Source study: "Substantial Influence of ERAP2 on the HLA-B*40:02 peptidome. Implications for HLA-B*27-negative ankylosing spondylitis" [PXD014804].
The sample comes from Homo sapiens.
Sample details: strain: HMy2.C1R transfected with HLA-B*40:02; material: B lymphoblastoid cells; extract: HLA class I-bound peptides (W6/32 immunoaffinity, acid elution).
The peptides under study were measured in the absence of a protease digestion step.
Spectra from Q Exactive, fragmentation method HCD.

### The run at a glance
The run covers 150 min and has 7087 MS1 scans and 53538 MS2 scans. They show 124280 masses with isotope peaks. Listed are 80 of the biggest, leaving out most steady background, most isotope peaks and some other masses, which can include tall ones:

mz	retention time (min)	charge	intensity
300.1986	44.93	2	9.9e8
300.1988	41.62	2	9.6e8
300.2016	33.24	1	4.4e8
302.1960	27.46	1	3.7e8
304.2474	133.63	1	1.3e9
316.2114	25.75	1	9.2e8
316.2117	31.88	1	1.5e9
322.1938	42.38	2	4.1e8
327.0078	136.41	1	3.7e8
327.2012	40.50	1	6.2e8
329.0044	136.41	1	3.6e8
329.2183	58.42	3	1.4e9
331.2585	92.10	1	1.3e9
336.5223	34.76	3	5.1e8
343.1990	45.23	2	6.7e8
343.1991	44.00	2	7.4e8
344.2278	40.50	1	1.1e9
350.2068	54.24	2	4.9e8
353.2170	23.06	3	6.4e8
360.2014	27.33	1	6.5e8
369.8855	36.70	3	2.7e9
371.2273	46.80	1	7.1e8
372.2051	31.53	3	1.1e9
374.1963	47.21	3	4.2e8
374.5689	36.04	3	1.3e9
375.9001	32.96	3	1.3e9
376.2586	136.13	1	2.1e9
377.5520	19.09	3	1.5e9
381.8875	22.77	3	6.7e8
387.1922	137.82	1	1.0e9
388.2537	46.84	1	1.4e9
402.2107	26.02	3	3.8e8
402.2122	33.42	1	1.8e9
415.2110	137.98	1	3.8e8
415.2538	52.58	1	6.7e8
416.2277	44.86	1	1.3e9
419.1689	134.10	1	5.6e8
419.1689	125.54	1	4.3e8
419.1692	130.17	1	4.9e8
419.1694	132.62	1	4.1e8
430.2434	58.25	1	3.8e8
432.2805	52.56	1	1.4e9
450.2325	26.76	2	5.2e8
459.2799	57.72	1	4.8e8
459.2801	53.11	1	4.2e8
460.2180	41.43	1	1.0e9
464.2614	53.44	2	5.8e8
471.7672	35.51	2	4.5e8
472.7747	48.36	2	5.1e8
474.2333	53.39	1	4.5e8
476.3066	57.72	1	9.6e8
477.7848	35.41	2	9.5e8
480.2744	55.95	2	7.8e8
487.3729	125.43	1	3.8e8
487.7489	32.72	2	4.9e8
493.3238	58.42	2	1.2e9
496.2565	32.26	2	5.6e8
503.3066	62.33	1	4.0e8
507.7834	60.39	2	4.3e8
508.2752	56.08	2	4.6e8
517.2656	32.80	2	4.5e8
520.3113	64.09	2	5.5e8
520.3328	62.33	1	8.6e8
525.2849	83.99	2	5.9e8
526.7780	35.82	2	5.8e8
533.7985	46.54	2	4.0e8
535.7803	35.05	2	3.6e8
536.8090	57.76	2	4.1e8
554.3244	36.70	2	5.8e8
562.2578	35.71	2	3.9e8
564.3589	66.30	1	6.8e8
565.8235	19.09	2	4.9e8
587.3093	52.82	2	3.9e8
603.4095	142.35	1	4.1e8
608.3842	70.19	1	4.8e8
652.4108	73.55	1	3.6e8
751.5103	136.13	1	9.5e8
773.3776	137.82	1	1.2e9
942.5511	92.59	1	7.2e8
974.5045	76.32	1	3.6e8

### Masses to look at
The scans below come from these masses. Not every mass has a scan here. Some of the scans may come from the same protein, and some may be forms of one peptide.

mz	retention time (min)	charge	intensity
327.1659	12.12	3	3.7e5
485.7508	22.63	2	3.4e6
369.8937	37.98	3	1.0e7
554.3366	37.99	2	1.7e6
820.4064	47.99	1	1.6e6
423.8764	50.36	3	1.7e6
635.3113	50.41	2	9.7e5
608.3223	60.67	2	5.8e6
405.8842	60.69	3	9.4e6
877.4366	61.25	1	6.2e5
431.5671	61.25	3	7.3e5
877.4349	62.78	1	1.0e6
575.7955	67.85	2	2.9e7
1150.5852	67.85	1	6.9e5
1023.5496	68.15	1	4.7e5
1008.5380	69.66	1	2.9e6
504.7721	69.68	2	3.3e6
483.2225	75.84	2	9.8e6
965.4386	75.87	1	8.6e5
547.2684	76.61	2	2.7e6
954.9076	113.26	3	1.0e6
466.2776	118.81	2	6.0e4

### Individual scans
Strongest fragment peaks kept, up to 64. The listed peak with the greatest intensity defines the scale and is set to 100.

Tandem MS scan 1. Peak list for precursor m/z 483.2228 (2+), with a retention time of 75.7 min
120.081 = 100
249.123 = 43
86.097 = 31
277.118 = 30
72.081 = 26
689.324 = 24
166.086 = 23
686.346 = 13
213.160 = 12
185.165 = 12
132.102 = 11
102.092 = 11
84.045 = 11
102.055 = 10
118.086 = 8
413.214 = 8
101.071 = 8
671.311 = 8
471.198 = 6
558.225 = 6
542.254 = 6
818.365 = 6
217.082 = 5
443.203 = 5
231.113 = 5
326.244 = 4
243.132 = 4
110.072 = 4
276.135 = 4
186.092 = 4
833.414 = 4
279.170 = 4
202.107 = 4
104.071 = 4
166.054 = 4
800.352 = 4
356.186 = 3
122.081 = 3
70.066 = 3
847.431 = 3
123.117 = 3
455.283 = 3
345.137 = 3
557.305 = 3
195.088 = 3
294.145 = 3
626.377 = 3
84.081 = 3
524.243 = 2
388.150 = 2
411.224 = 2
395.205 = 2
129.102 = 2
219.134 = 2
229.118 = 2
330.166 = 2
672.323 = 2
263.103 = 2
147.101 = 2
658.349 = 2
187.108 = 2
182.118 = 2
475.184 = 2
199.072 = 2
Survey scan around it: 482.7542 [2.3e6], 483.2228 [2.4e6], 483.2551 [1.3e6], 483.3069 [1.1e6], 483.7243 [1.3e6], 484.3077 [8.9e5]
Fragment ions: 132.102 is y1+ | 219.134 is y2+ | 413.214 is y4+ | 542.254 is y5+ | 689.324 is y6+ | 818.365 is y7+ | 277.118 is b2+ | 395.205 is y4-H2O+ | 524.243 is y5-H2O+ | 671.311 is y6-H2O+ | 800.352 is y7-H2O+ | 249.123 is a2+ | 195.088 is int. GH | 471.198 is int. FEGH | 84.045 is imm(E-H2O) | 86.097 is imm(L/I) | 102.055 is imm(E) | 110.072 is imm(H) | 120.081 is imm(F)
Leading candidate: FEFEGHSL
Match confidence: very strong
From: Serine/threonine-protein kinase mTOR (MTOR, P42345)

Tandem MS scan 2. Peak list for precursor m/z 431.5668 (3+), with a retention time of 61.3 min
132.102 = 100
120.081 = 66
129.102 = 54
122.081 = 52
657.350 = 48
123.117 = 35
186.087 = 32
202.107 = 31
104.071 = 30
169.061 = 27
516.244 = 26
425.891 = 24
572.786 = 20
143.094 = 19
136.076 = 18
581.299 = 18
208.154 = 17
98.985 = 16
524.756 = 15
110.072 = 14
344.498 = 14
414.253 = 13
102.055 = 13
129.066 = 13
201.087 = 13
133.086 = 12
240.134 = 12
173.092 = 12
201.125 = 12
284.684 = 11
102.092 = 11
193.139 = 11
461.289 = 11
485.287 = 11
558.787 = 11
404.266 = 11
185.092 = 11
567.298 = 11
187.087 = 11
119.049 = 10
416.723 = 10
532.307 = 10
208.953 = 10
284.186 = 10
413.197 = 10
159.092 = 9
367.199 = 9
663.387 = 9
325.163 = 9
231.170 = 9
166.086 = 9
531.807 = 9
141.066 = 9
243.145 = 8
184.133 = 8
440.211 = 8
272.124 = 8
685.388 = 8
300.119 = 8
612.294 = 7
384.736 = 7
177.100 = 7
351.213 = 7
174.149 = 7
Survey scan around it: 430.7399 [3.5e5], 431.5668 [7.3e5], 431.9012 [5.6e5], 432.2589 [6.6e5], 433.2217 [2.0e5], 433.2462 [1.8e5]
Fragment ions: 132.102 is y1+ | 663.387 is y5+ | 524.756 is b8++ | 581.299 is b9++ | 240.134 is b2-H2O+ | 612.294 is b5-H2O+ | 516.244 is b8-NH3++ | 572.786 is b9-NH3++ | 425.891 is prec-NH3+++ | 102.055 is imm(E) | 120.081 is imm(F)
Leading candidate: KEKEDFRDLI
Match confidence: strong
From: NEDD8-activating enzyme E1 regulatory subunit (NAE1, Q13564)

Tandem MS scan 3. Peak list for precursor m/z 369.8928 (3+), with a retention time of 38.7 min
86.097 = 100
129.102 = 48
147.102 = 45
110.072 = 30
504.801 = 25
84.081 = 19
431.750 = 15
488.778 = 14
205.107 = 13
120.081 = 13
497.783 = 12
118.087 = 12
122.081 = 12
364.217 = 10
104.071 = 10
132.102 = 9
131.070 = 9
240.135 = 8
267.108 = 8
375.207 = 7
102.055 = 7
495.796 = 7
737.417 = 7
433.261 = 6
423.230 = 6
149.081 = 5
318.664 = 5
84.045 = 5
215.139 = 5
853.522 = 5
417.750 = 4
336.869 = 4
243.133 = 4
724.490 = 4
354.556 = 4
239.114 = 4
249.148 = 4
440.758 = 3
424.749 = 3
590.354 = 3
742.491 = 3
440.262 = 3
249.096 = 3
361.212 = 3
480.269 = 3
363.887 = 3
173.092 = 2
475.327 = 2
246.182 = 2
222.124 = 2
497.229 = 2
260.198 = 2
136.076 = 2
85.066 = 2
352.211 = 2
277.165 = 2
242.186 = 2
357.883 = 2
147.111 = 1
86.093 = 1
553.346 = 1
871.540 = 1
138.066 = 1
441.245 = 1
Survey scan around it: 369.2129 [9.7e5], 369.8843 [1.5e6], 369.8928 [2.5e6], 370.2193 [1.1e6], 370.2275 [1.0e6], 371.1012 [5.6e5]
Fragment ions: 118.087 is y1+ | 246.182 is y2+ | 742.491 is y6+ | 267.108 is b2+ | 318.664 is b5++ | 375.207 is b6++ | 431.750 is b7++ | 495.796 is b8++ | 249.096 is b2-H2O+ | 423.230 is b7-NH3++ | 239.114 is a2+ | 363.887 is prec-H2O+++ | 364.217 is prec-NH3+++ | 84.045 is imm(E-H2O) | 84.081 is imm(K-NH3) | 86.097 is imm(L/I) | 102.055 is imm(E) | 110.072 is imm(H)
Leading candidate: HEVNRILKV
Match confidence: very strong
From: N-alpha-acetyltransferase 35, NatC auxiliary subunit (NAA35, Q5VZE5)

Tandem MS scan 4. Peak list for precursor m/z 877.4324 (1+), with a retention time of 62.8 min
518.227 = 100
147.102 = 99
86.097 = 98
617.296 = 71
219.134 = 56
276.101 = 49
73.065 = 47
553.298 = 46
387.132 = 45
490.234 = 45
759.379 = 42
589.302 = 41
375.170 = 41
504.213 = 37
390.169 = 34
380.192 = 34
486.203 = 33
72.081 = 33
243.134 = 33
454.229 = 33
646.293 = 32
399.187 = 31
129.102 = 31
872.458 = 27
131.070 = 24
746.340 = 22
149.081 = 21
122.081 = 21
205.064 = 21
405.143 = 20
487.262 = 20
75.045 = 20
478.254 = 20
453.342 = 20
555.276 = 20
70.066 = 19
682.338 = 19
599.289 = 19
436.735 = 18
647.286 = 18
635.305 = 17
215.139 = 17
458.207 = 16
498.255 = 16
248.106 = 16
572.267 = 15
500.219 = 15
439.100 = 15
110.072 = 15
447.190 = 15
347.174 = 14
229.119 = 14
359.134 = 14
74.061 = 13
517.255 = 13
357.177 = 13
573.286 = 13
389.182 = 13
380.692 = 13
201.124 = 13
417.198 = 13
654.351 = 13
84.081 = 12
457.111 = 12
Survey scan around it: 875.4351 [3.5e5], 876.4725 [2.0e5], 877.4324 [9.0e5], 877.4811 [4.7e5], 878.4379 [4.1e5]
Fragment ions: 635.305 is y6+ | 243.134 is b2+ | 390.169 is b3+ | 447.190 is b4+ | 518.227 is b5+ | 617.296 is b6+ | 746.340 is b7+ | 454.229 is b5-CH4SO+ | 500.219 is b5-H2O+ | 553.298 is b6-CH4SO+ | 599.289 is b6-H2O+ | 682.338 is b7-CH4SO+ | 215.139 is a2+ | 490.234 is a5+ | 589.302 is a6+ | 276.101 is int. M[+15.9949]GA | 357.177 is int. GAVE | 375.170 is int. M[+15.9949]GAV | 405.143 is int. EM[+15.9949]GA | 72.081 is imm(V) | 86.097 is imm(L/I)
Leading candidate: LEM[+15.9949]GAVEI
Match confidence: moderate
Lower-ranked matches: LEM[+15.9949]GAVEL [very weak]
The I/L forms fit the peaks equally well.
From: Eukaryotic peptide chain release factor subunit 1 (ETF1, P62495) (or a close relative)

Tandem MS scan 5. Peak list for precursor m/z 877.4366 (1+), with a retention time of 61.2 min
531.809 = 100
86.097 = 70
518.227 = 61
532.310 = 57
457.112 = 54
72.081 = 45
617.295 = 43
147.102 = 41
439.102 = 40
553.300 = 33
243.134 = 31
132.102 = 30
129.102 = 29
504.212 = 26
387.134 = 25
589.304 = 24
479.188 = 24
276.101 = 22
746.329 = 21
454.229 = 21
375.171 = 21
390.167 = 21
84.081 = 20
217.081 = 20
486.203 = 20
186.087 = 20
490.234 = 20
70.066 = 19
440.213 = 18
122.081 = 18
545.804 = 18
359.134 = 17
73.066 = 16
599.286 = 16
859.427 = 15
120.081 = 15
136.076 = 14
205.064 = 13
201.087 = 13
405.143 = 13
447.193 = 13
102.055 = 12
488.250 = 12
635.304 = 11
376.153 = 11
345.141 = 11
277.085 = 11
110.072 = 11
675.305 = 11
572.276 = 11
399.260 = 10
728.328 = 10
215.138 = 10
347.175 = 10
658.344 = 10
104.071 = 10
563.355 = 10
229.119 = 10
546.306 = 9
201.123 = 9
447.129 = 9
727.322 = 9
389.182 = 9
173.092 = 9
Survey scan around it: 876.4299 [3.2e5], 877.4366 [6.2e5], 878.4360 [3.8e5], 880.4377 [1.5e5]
Fragment ions: 132.102 is y1+ | 277.085 is b2+ | 390.167 is b3+ | 504.212 is b4+ | 617.295 is b5+ | 243.134 is y2-H2O+ | 440.213 is b4-CH4SO+ | 486.203 is b4-H2O+ | 553.300 is b5-CH4SO+ | 599.286 is b5-H2O+ | 728.328 is b6-H2O+ | 589.304 is a5+ | 859.427 is prec-H2O+ | 86.097 is imm(L/I) | 102.055 is imm(E)
Leading candidate: M[+15.9949]ELNLEI
Match confidence: weak
Lower-ranked matches: LEM[+15.9949]GAVEI [very weak]

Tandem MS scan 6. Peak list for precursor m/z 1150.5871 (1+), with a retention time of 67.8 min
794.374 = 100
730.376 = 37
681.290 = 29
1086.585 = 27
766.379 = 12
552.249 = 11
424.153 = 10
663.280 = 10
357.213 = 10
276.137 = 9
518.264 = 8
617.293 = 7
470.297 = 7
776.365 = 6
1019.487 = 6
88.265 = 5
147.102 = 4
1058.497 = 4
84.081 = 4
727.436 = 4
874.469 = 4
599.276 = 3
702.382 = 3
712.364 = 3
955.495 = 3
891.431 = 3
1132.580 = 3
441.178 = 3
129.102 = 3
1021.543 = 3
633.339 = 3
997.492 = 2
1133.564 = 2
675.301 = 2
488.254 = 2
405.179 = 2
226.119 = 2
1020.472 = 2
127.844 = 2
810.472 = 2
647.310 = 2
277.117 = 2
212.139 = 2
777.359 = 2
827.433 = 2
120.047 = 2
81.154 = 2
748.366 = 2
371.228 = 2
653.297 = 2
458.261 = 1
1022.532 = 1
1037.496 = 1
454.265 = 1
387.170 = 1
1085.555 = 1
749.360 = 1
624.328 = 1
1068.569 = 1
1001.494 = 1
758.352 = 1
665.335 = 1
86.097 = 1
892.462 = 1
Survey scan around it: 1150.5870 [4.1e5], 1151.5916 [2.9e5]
Fragment ions: 357.213 is y3+ | 470.297 is y4+ | 727.436 is y6+ | 874.469 is y7+ | 277.117 is b2+ | 424.153 is b3+ | 552.249 is b4+ | 681.290 is b5+ | 794.374 is b6+ | 891.431 is b7+ | 1019.487 is b8+ | 810.472 is y7-CH4SO+ | 488.254 is b4-CH4SO+ | 617.293 is b5-CH4SO+ | 663.280 is b5-H2O+ | 730.376 is b6-CH4SO+ | 776.365 is b6-H2O+ | 827.433 is b7-CH4SO+ | 955.495 is b8-CH4SO+ | 653.297 is a5+ | 766.379 is a6+ | 1086.585 is prec-CH4SO+ | 1132.580 is prec-H2O+ | 1133.564 is prec-NH3+ | 226.119 is int. PQ | 276.137 is int. M[+15.9949]K | 371.228 is int. KEL | 387.170 is int. EM[+15.9949]K-H2O | 405.179 is int. EM[+15.9949]K | 518.264 is int. M[+15.9949]KEL | 84.081 is imm(K-NH3) | 86.097 is imm(L/I)
Leading candidate: FEM[+15.9949]KELPQL
Match confidence: very strong
From: E3 ubiquitin-protein ligase UBR4 (UBR4, Q5T4S7)

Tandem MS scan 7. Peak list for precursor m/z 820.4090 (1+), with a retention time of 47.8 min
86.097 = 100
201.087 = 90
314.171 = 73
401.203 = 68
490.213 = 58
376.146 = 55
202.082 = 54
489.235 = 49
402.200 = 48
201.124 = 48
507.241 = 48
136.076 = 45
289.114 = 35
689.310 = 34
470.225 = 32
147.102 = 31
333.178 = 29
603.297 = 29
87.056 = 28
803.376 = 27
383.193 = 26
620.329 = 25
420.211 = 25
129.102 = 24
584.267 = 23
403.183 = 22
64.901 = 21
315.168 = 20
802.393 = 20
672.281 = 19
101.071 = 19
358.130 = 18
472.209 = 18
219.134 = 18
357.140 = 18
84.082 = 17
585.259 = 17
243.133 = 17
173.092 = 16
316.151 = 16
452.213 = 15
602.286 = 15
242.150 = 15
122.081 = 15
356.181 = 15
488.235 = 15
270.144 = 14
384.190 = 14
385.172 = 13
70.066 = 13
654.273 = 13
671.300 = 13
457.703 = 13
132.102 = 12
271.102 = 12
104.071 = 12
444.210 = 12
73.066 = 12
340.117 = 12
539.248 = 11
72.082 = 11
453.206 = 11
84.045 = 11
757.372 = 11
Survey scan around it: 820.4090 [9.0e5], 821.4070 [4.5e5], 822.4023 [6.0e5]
Fragment ions: 132.102 is y1+ | 219.134 is y2+ | 333.178 is y3+ | 420.211 is y4+ | 507.241 is y5+ | 620.329 is y6+ | 201.087 is b2+ | 314.171 is b3+ | 401.203 is b4+ | 488.235 is b5+ | 689.310 is b7+ | 201.124 is y2-H2O+ | 315.168 is y3-H2O+ | 402.200 is y4-H2O+ | 403.183 is y4-NH3+ | 489.235 is y5-H2O+ | 490.213 is y5-NH3+ | 603.297 is y6-NH3+ | 383.193 is b4-H2O+ | 470.225 is b5-H2O+ | 584.267 is b6-H2O+ | 671.300 is b7-H2O+ | 672.281 is b7-NH3+ | 173.092 is a2+ | 802.393 is prec-H2O+ | 803.376 is prec-NH3+ | 202.082 is int. SN | 243.133 is int. EI | 271.102 is int. SSN-H2O | 289.114 is int. SSN | 376.146 is int. SSNS | 84.045 is imm(E-H2O) | 86.097 is imm(L/I) | 87.056 is imm(N)
Leading candidate: AEISSNSL
Match confidence: very strong
From: E3 ubiquitin-protein ligase UBR4 (UBR4, Q5T4S7)

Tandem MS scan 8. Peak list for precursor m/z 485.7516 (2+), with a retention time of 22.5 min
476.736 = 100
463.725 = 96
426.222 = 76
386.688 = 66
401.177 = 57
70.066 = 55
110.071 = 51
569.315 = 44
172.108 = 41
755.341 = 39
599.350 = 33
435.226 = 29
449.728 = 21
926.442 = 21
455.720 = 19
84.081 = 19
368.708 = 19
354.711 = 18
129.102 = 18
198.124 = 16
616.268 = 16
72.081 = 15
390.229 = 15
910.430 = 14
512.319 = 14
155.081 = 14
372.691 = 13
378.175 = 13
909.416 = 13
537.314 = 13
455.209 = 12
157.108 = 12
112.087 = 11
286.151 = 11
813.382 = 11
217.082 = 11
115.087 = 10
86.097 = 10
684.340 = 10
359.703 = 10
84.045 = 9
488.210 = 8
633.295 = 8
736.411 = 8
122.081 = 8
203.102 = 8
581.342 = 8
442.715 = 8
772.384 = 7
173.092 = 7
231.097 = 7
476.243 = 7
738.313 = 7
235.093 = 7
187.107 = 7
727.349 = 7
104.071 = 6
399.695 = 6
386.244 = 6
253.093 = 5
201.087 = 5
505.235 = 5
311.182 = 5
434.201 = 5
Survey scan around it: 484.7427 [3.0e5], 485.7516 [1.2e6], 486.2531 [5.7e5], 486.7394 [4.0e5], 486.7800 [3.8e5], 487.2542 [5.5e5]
Fragment ions: 235.093 is y2+ | 286.151 is b2+ | 512.319 is b4+ | 599.350 is b5+ | 736.411 is b6+ | 368.708 is b6++ | 426.222 is b7++ | 217.082 is y2-H2O+ | 581.342 is b5-H2O+ | 359.703 is b6-H2O++ | 84.045 is imm(E-H2O) | 86.097 is imm(L/I) | 110.071 is imm(H) | 112.087 is imm(R-NH3)
Leading candidate: REIISHDT
Match confidence: very strong
From: NADH-cytochrome b5 reductase 3 (CYB5R3, P00387)

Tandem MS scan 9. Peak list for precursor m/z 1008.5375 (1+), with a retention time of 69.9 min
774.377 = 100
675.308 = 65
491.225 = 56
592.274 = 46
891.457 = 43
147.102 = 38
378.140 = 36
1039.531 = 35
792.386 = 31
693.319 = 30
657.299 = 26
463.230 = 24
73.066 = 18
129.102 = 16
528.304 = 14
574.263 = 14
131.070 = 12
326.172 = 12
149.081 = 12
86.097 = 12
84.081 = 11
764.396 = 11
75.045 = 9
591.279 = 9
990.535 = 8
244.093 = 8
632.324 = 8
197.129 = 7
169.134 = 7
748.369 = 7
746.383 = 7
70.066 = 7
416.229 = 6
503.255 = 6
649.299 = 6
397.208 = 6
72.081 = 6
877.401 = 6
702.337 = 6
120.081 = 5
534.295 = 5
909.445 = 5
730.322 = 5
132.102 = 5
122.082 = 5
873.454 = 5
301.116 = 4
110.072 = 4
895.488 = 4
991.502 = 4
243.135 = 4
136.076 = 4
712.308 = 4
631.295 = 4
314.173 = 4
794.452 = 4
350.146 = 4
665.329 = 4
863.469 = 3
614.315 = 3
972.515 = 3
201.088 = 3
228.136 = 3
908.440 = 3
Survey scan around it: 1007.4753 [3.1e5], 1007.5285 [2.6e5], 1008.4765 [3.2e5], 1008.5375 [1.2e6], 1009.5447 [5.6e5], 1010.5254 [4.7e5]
Fragment ions: 378.140 is b3+ | 491.225 is b4+ | 592.274 is b5+ | 693.319 is b6+ | 792.386 is b7+ | 891.457 is b8+ | 574.263 is b5-H2O+ | 675.308 is b6-H2O+ | 774.377 is b7-H2O+ | 873.454 is b8-H2O+ | 350.146 is a3+ | 463.230 is a4+ | 665.329 is a6+ | 764.396 is a7+ | 991.502 is prec-NH3+ | 72.081 is imm(V) | 86.097 is imm(L/I) | 110.072 is imm(H)
Leading candidate: [-17.0265]-QEHITTVVV
Match confidence: very strong
From: AP-4 complex subunit beta-1 (AP4B1, Q9Y6B7)

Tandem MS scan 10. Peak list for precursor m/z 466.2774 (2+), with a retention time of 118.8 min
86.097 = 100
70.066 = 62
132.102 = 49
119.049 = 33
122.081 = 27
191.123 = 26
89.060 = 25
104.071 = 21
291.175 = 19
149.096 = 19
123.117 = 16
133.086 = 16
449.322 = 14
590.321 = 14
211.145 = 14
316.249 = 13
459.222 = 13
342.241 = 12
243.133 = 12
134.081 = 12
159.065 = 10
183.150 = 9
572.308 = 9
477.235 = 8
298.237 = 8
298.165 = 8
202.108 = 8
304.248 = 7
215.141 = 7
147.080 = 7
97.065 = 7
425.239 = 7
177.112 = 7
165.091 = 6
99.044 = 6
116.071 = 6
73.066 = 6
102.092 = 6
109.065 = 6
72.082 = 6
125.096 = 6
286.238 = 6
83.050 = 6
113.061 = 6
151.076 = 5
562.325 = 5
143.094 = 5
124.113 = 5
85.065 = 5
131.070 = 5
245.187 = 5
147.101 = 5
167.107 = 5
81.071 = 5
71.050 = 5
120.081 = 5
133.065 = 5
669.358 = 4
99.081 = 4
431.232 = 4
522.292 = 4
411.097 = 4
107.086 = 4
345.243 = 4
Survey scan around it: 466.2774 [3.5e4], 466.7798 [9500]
Fragment ions: 132.102 is y1+ | 245.187 is y2+ | 342.241 is y3+ | 243.133 is b2+ | 477.235 is b4+ | 590.321 is b5+ | 459.222 is b4-H2O+ | 572.308 is b5-H2O+ | 669.358 is b6-H2O+ | 215.141 is a2+ | 562.325 is a5+ | 70.066 is imm(P) | 86.097 is imm(L/I) | 120.081 is imm(F)
Leading candidate: IEFSLPLI
Match confidence: strong
From: Protein downstream neighbor of Son (DONSON, Q9NYP3)

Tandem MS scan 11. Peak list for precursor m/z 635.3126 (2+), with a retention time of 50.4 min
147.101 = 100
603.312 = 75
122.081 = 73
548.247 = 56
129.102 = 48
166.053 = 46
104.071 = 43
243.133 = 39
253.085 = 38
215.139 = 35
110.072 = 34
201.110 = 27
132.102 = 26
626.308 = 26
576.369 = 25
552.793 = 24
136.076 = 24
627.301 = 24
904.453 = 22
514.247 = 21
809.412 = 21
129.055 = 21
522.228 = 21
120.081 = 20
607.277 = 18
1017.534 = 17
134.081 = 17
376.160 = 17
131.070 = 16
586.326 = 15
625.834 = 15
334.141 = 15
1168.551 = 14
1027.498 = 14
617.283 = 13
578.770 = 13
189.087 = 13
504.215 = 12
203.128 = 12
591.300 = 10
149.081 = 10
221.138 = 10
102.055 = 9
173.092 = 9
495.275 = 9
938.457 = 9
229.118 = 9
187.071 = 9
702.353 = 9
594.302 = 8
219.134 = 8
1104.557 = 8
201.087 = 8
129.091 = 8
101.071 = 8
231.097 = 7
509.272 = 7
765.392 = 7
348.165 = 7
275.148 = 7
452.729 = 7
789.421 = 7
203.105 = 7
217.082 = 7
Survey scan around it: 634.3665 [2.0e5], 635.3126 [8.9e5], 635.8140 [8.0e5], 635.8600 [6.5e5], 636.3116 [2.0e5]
Fragment ions: 166.053 is y1+ | 253.085 is y2+ | 765.392 is y6+ | 514.247 is y8++ | 578.770 is y9++ | 243.133 is b2+ | 789.421 is b6+ | 904.453 is b7+ | 452.729 is b7++ | 1017.534 is b8+ | 509.272 is b8++ | 1104.557 is b9+ | 552.793 is b9++ | 189.087 is y2-CH4SO+ | 215.139 is a2+ | 603.312 is prec-CH4SO++ | 626.308 is prec-H2O++ | 548.247 is int. EFDR | 102.055 is imm(E) | 120.081 is imm(F)
Leading candidate: LEFDRKDISM[+15.9949]
Match confidence: very strong
From: Dynein axonemal assembly factor 10 (DNAAF10, Q96MX6)

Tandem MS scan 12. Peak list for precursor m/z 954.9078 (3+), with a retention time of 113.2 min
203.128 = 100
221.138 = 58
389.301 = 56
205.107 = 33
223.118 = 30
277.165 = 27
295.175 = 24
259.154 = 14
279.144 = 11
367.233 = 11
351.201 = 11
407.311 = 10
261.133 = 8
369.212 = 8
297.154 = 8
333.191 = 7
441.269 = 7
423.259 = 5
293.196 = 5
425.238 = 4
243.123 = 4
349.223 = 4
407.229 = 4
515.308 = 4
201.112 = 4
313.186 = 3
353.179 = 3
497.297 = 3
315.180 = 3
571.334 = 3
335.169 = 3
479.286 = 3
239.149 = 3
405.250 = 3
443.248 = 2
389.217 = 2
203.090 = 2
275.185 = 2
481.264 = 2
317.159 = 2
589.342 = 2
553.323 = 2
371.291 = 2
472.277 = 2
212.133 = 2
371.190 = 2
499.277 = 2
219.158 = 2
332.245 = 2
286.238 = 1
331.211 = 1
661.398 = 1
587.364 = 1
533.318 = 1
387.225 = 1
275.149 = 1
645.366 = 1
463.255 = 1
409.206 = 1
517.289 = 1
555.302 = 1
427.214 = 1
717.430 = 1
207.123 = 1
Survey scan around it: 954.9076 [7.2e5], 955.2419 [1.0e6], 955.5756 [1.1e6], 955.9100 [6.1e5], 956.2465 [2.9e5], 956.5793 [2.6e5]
Fragment ions: no assignments
Leading candidate: not identified

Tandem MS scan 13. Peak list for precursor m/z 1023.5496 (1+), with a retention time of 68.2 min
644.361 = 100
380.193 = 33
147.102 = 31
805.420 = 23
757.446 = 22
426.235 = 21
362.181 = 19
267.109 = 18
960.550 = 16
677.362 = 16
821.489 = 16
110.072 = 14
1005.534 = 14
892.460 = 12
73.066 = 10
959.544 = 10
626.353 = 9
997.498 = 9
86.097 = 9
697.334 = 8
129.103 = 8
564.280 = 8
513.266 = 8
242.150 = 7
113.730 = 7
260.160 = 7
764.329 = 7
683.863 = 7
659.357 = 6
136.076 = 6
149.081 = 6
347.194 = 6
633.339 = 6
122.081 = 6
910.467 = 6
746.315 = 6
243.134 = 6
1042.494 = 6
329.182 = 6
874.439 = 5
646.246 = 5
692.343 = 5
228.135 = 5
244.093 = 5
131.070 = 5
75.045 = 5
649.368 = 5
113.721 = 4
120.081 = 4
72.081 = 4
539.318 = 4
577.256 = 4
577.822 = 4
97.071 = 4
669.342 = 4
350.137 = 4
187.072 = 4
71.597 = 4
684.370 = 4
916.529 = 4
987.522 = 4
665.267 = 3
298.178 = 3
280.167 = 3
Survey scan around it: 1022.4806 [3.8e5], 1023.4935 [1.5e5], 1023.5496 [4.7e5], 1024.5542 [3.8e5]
Fragment ions: 347.194 is y3+ | 644.361 is y6+ | 757.446 is y7+ | 267.109 is b2+ | 380.193 is b3+ | 564.280 is b5+ | 677.362 is b6+ | 805.420 is b7+ | 892.460 is b8+ | 329.182 is y3-H2O+ | 626.353 is y6-H2O+ | 659.357 is b6-H2O+ | 874.439 is b8-H2O+ | 649.368 is a6+ | 1005.534 is prec-H2O+ | 242.150 is int. LQ | 243.134 is int. EI | 280.167 is int. IPS-H2O | 298.178 is int. IPS | 426.235 is int. PSLQ | 513.266 is int. PSLQS | 86.097 is imm(L/I) | 110.072 is imm(H)
Leading candidate: HEIPSLQSI
Match confidence: very strong
From: E3 ubiquitin-protein ligase UBR4 (UBR4, Q5T4S7)

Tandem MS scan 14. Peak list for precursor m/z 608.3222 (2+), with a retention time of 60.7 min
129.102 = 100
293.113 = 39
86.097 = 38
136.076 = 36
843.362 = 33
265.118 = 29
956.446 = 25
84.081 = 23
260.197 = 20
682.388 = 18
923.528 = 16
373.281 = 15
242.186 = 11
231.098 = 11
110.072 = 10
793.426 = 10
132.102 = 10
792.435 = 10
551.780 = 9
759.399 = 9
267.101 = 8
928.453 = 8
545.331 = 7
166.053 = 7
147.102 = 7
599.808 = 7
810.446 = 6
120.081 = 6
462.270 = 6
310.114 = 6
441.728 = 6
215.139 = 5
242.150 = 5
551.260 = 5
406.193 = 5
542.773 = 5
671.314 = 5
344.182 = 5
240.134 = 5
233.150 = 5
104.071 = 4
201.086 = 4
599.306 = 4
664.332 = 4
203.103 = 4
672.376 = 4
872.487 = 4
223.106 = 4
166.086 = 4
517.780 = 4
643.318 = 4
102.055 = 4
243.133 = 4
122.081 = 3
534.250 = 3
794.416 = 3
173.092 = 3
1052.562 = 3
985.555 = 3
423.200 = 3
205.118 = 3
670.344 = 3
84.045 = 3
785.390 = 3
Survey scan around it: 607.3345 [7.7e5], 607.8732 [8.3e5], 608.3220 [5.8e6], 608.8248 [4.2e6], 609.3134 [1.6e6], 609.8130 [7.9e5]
Fragment ions: 132.102 is y1+ | 260.197 is y2+ | 373.281 is y3+ | 545.331 is y5+ | 682.388 is y6+ | 810.446 is y7+ | 923.528 is y8+ | 462.270 is y8++ | 1052.562 is y9+ | 293.113 is b2+ | 406.193 is b3+ | 534.250 is b4+ | 671.314 is b5+ | 843.362 is b7+ | 956.446 is b8+ | 542.773 is b9++ | 242.186 is y2-H2O+ | 792.435 is y7-H2O+ | 793.426 is y7-NH3+ | 517.780 is y9-H2O++ | 265.118 is a2+ | 643.318 is a5+ | 928.453 is a8+ | 599.808 is prec-NH3++ | 215.139 is int. EI-CO | 242.150 is int. IQ | 243.133 is int. EI | 310.114 is int. HGD | 423.200 is int. HGDL | 84.045 is imm(E-H2O) | 84.081 is imm(K-NH3) | 86.097 is imm(L/I) | 102.055 is imm(E) | 110.072 is imm(H) | 136.076 is imm(Y)
Leading candidate: YEIQHGDLKL
Match confidence: very strong
From: Dynein axonemal assembly factor 10 (DNAAF10, Q96MX6)

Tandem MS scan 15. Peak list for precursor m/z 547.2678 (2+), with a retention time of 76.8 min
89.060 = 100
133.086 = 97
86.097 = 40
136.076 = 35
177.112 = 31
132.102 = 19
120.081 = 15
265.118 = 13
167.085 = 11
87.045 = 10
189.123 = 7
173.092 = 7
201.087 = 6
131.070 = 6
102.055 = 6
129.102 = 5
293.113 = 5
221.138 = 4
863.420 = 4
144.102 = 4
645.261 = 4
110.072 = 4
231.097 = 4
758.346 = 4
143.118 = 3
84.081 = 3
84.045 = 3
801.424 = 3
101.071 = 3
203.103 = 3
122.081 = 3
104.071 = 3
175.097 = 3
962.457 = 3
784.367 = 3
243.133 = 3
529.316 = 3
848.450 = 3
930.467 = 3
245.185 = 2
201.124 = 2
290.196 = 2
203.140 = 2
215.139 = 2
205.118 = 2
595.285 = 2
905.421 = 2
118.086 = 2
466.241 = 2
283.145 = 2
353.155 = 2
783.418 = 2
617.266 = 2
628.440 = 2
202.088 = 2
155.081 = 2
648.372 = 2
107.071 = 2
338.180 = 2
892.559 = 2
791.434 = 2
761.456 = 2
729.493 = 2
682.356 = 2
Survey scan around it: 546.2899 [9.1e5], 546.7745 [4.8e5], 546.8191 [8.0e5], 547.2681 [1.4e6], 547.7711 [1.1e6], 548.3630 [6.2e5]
Fragment ions: 132.102 is y1+ | 189.123 is y2+ | 801.424 is y7+ | 930.467 is y8+ | 293.113 is b2+ | 645.261 is b5+ | 758.346 is b6+ | 905.421 is b7+ | 783.418 is y7-H2O+ | 265.118 is a2+ | 617.266 is a5+ | 338.180 is int. SHI | 353.155 is int. QSH | 466.241 is int. QSHI | 84.045 is imm(E-H2O) | 86.097 is imm(L/I) | 101.071 is imm(Q) | 102.055 is imm(E) | 110.072 is imm(H) | 120.081 is imm(F) | 136.076 is imm(Y)
Leading candidate: YEQSHIFGL
Match confidence: very strong
From: Protein broad-minded (TBC1D32, Q96NH3)

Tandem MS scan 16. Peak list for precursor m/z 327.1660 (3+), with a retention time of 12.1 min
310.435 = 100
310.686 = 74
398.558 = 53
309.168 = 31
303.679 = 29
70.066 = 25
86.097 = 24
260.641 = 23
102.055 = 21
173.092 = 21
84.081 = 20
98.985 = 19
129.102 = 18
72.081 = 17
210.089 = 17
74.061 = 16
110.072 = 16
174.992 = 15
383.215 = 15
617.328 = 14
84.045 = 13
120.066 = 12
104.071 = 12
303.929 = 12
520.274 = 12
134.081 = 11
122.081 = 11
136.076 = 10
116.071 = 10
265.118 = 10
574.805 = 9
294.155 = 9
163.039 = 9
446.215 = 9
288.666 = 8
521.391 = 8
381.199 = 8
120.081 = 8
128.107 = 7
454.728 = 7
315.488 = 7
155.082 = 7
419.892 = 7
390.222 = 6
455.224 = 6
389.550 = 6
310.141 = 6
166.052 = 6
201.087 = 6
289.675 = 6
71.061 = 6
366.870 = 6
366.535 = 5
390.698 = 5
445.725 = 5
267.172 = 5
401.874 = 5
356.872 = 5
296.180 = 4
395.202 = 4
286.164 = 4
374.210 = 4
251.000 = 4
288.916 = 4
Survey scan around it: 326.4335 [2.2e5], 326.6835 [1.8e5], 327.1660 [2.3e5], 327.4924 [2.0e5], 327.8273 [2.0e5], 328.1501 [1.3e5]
Fragment ions: no assignments
Leading candidate: unknown

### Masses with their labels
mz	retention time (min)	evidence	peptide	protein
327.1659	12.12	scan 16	unknown	-
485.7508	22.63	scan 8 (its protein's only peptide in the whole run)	REIISHDT	CYB5R3 (rests on one peptide)
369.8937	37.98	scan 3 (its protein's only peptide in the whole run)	HEVNRILKV	NAA35 (rests on one peptide)
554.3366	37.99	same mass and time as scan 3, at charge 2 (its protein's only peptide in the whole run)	HEVNRILKV	NAA35 (rests on one peptide)
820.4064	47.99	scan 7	AEISSNSL	UBR4
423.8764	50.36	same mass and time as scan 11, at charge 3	LEFDRKDISM[+15.9949]	DNAAF10
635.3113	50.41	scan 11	LEFDRKDISM[+15.9949]	DNAAF10
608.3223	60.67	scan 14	YEIQHGDLKL	DNAAF10
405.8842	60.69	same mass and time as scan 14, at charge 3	YEIQHGDLKL	DNAAF10
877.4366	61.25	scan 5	M[+15.9949]ELNLEI (uncertain)	-
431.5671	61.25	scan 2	KEKEDFRDLI	NAE1
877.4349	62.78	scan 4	LEM[+15.9949]GAVEI (I or L uncertain)	ETF1 (or a close relative)
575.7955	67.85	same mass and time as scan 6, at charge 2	FEM[+15.9949]KELPQL	UBR4
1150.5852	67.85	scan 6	FEM[+15.9949]KELPQL	UBR4
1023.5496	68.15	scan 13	HEIPSLQSI	UBR4
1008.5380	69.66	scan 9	[-17.0265]-QEHITTVVV	AP4B1
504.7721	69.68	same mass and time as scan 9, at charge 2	[-17.0265]-QEHITTVVV	AP4B1
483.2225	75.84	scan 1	FEFEGHSL	MTOR
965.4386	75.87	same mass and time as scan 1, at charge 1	FEFEGHSL	MTOR
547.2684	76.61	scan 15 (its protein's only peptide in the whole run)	YEQSHIFGL	TBC1D32 (rests on one peptide)
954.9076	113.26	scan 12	unknown	-
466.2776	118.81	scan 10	IEFSLPLI	DONSON

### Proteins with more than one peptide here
- Scans 6, 7 and 13: 3 peptides of E3 ubiquitin-protein ligase UBR4 (UBR4, Q5T4S7). These scans cover residues 44-52, 1113-1121 and 1327-1334 of its 5183 residues.
- Scans 11 and 14: 2 peptides of Dynein axonemal assembly factor 10 (DNAAF10, Q96MX6). These scans cover residues 49-58 and 215-224 of its 357 residues.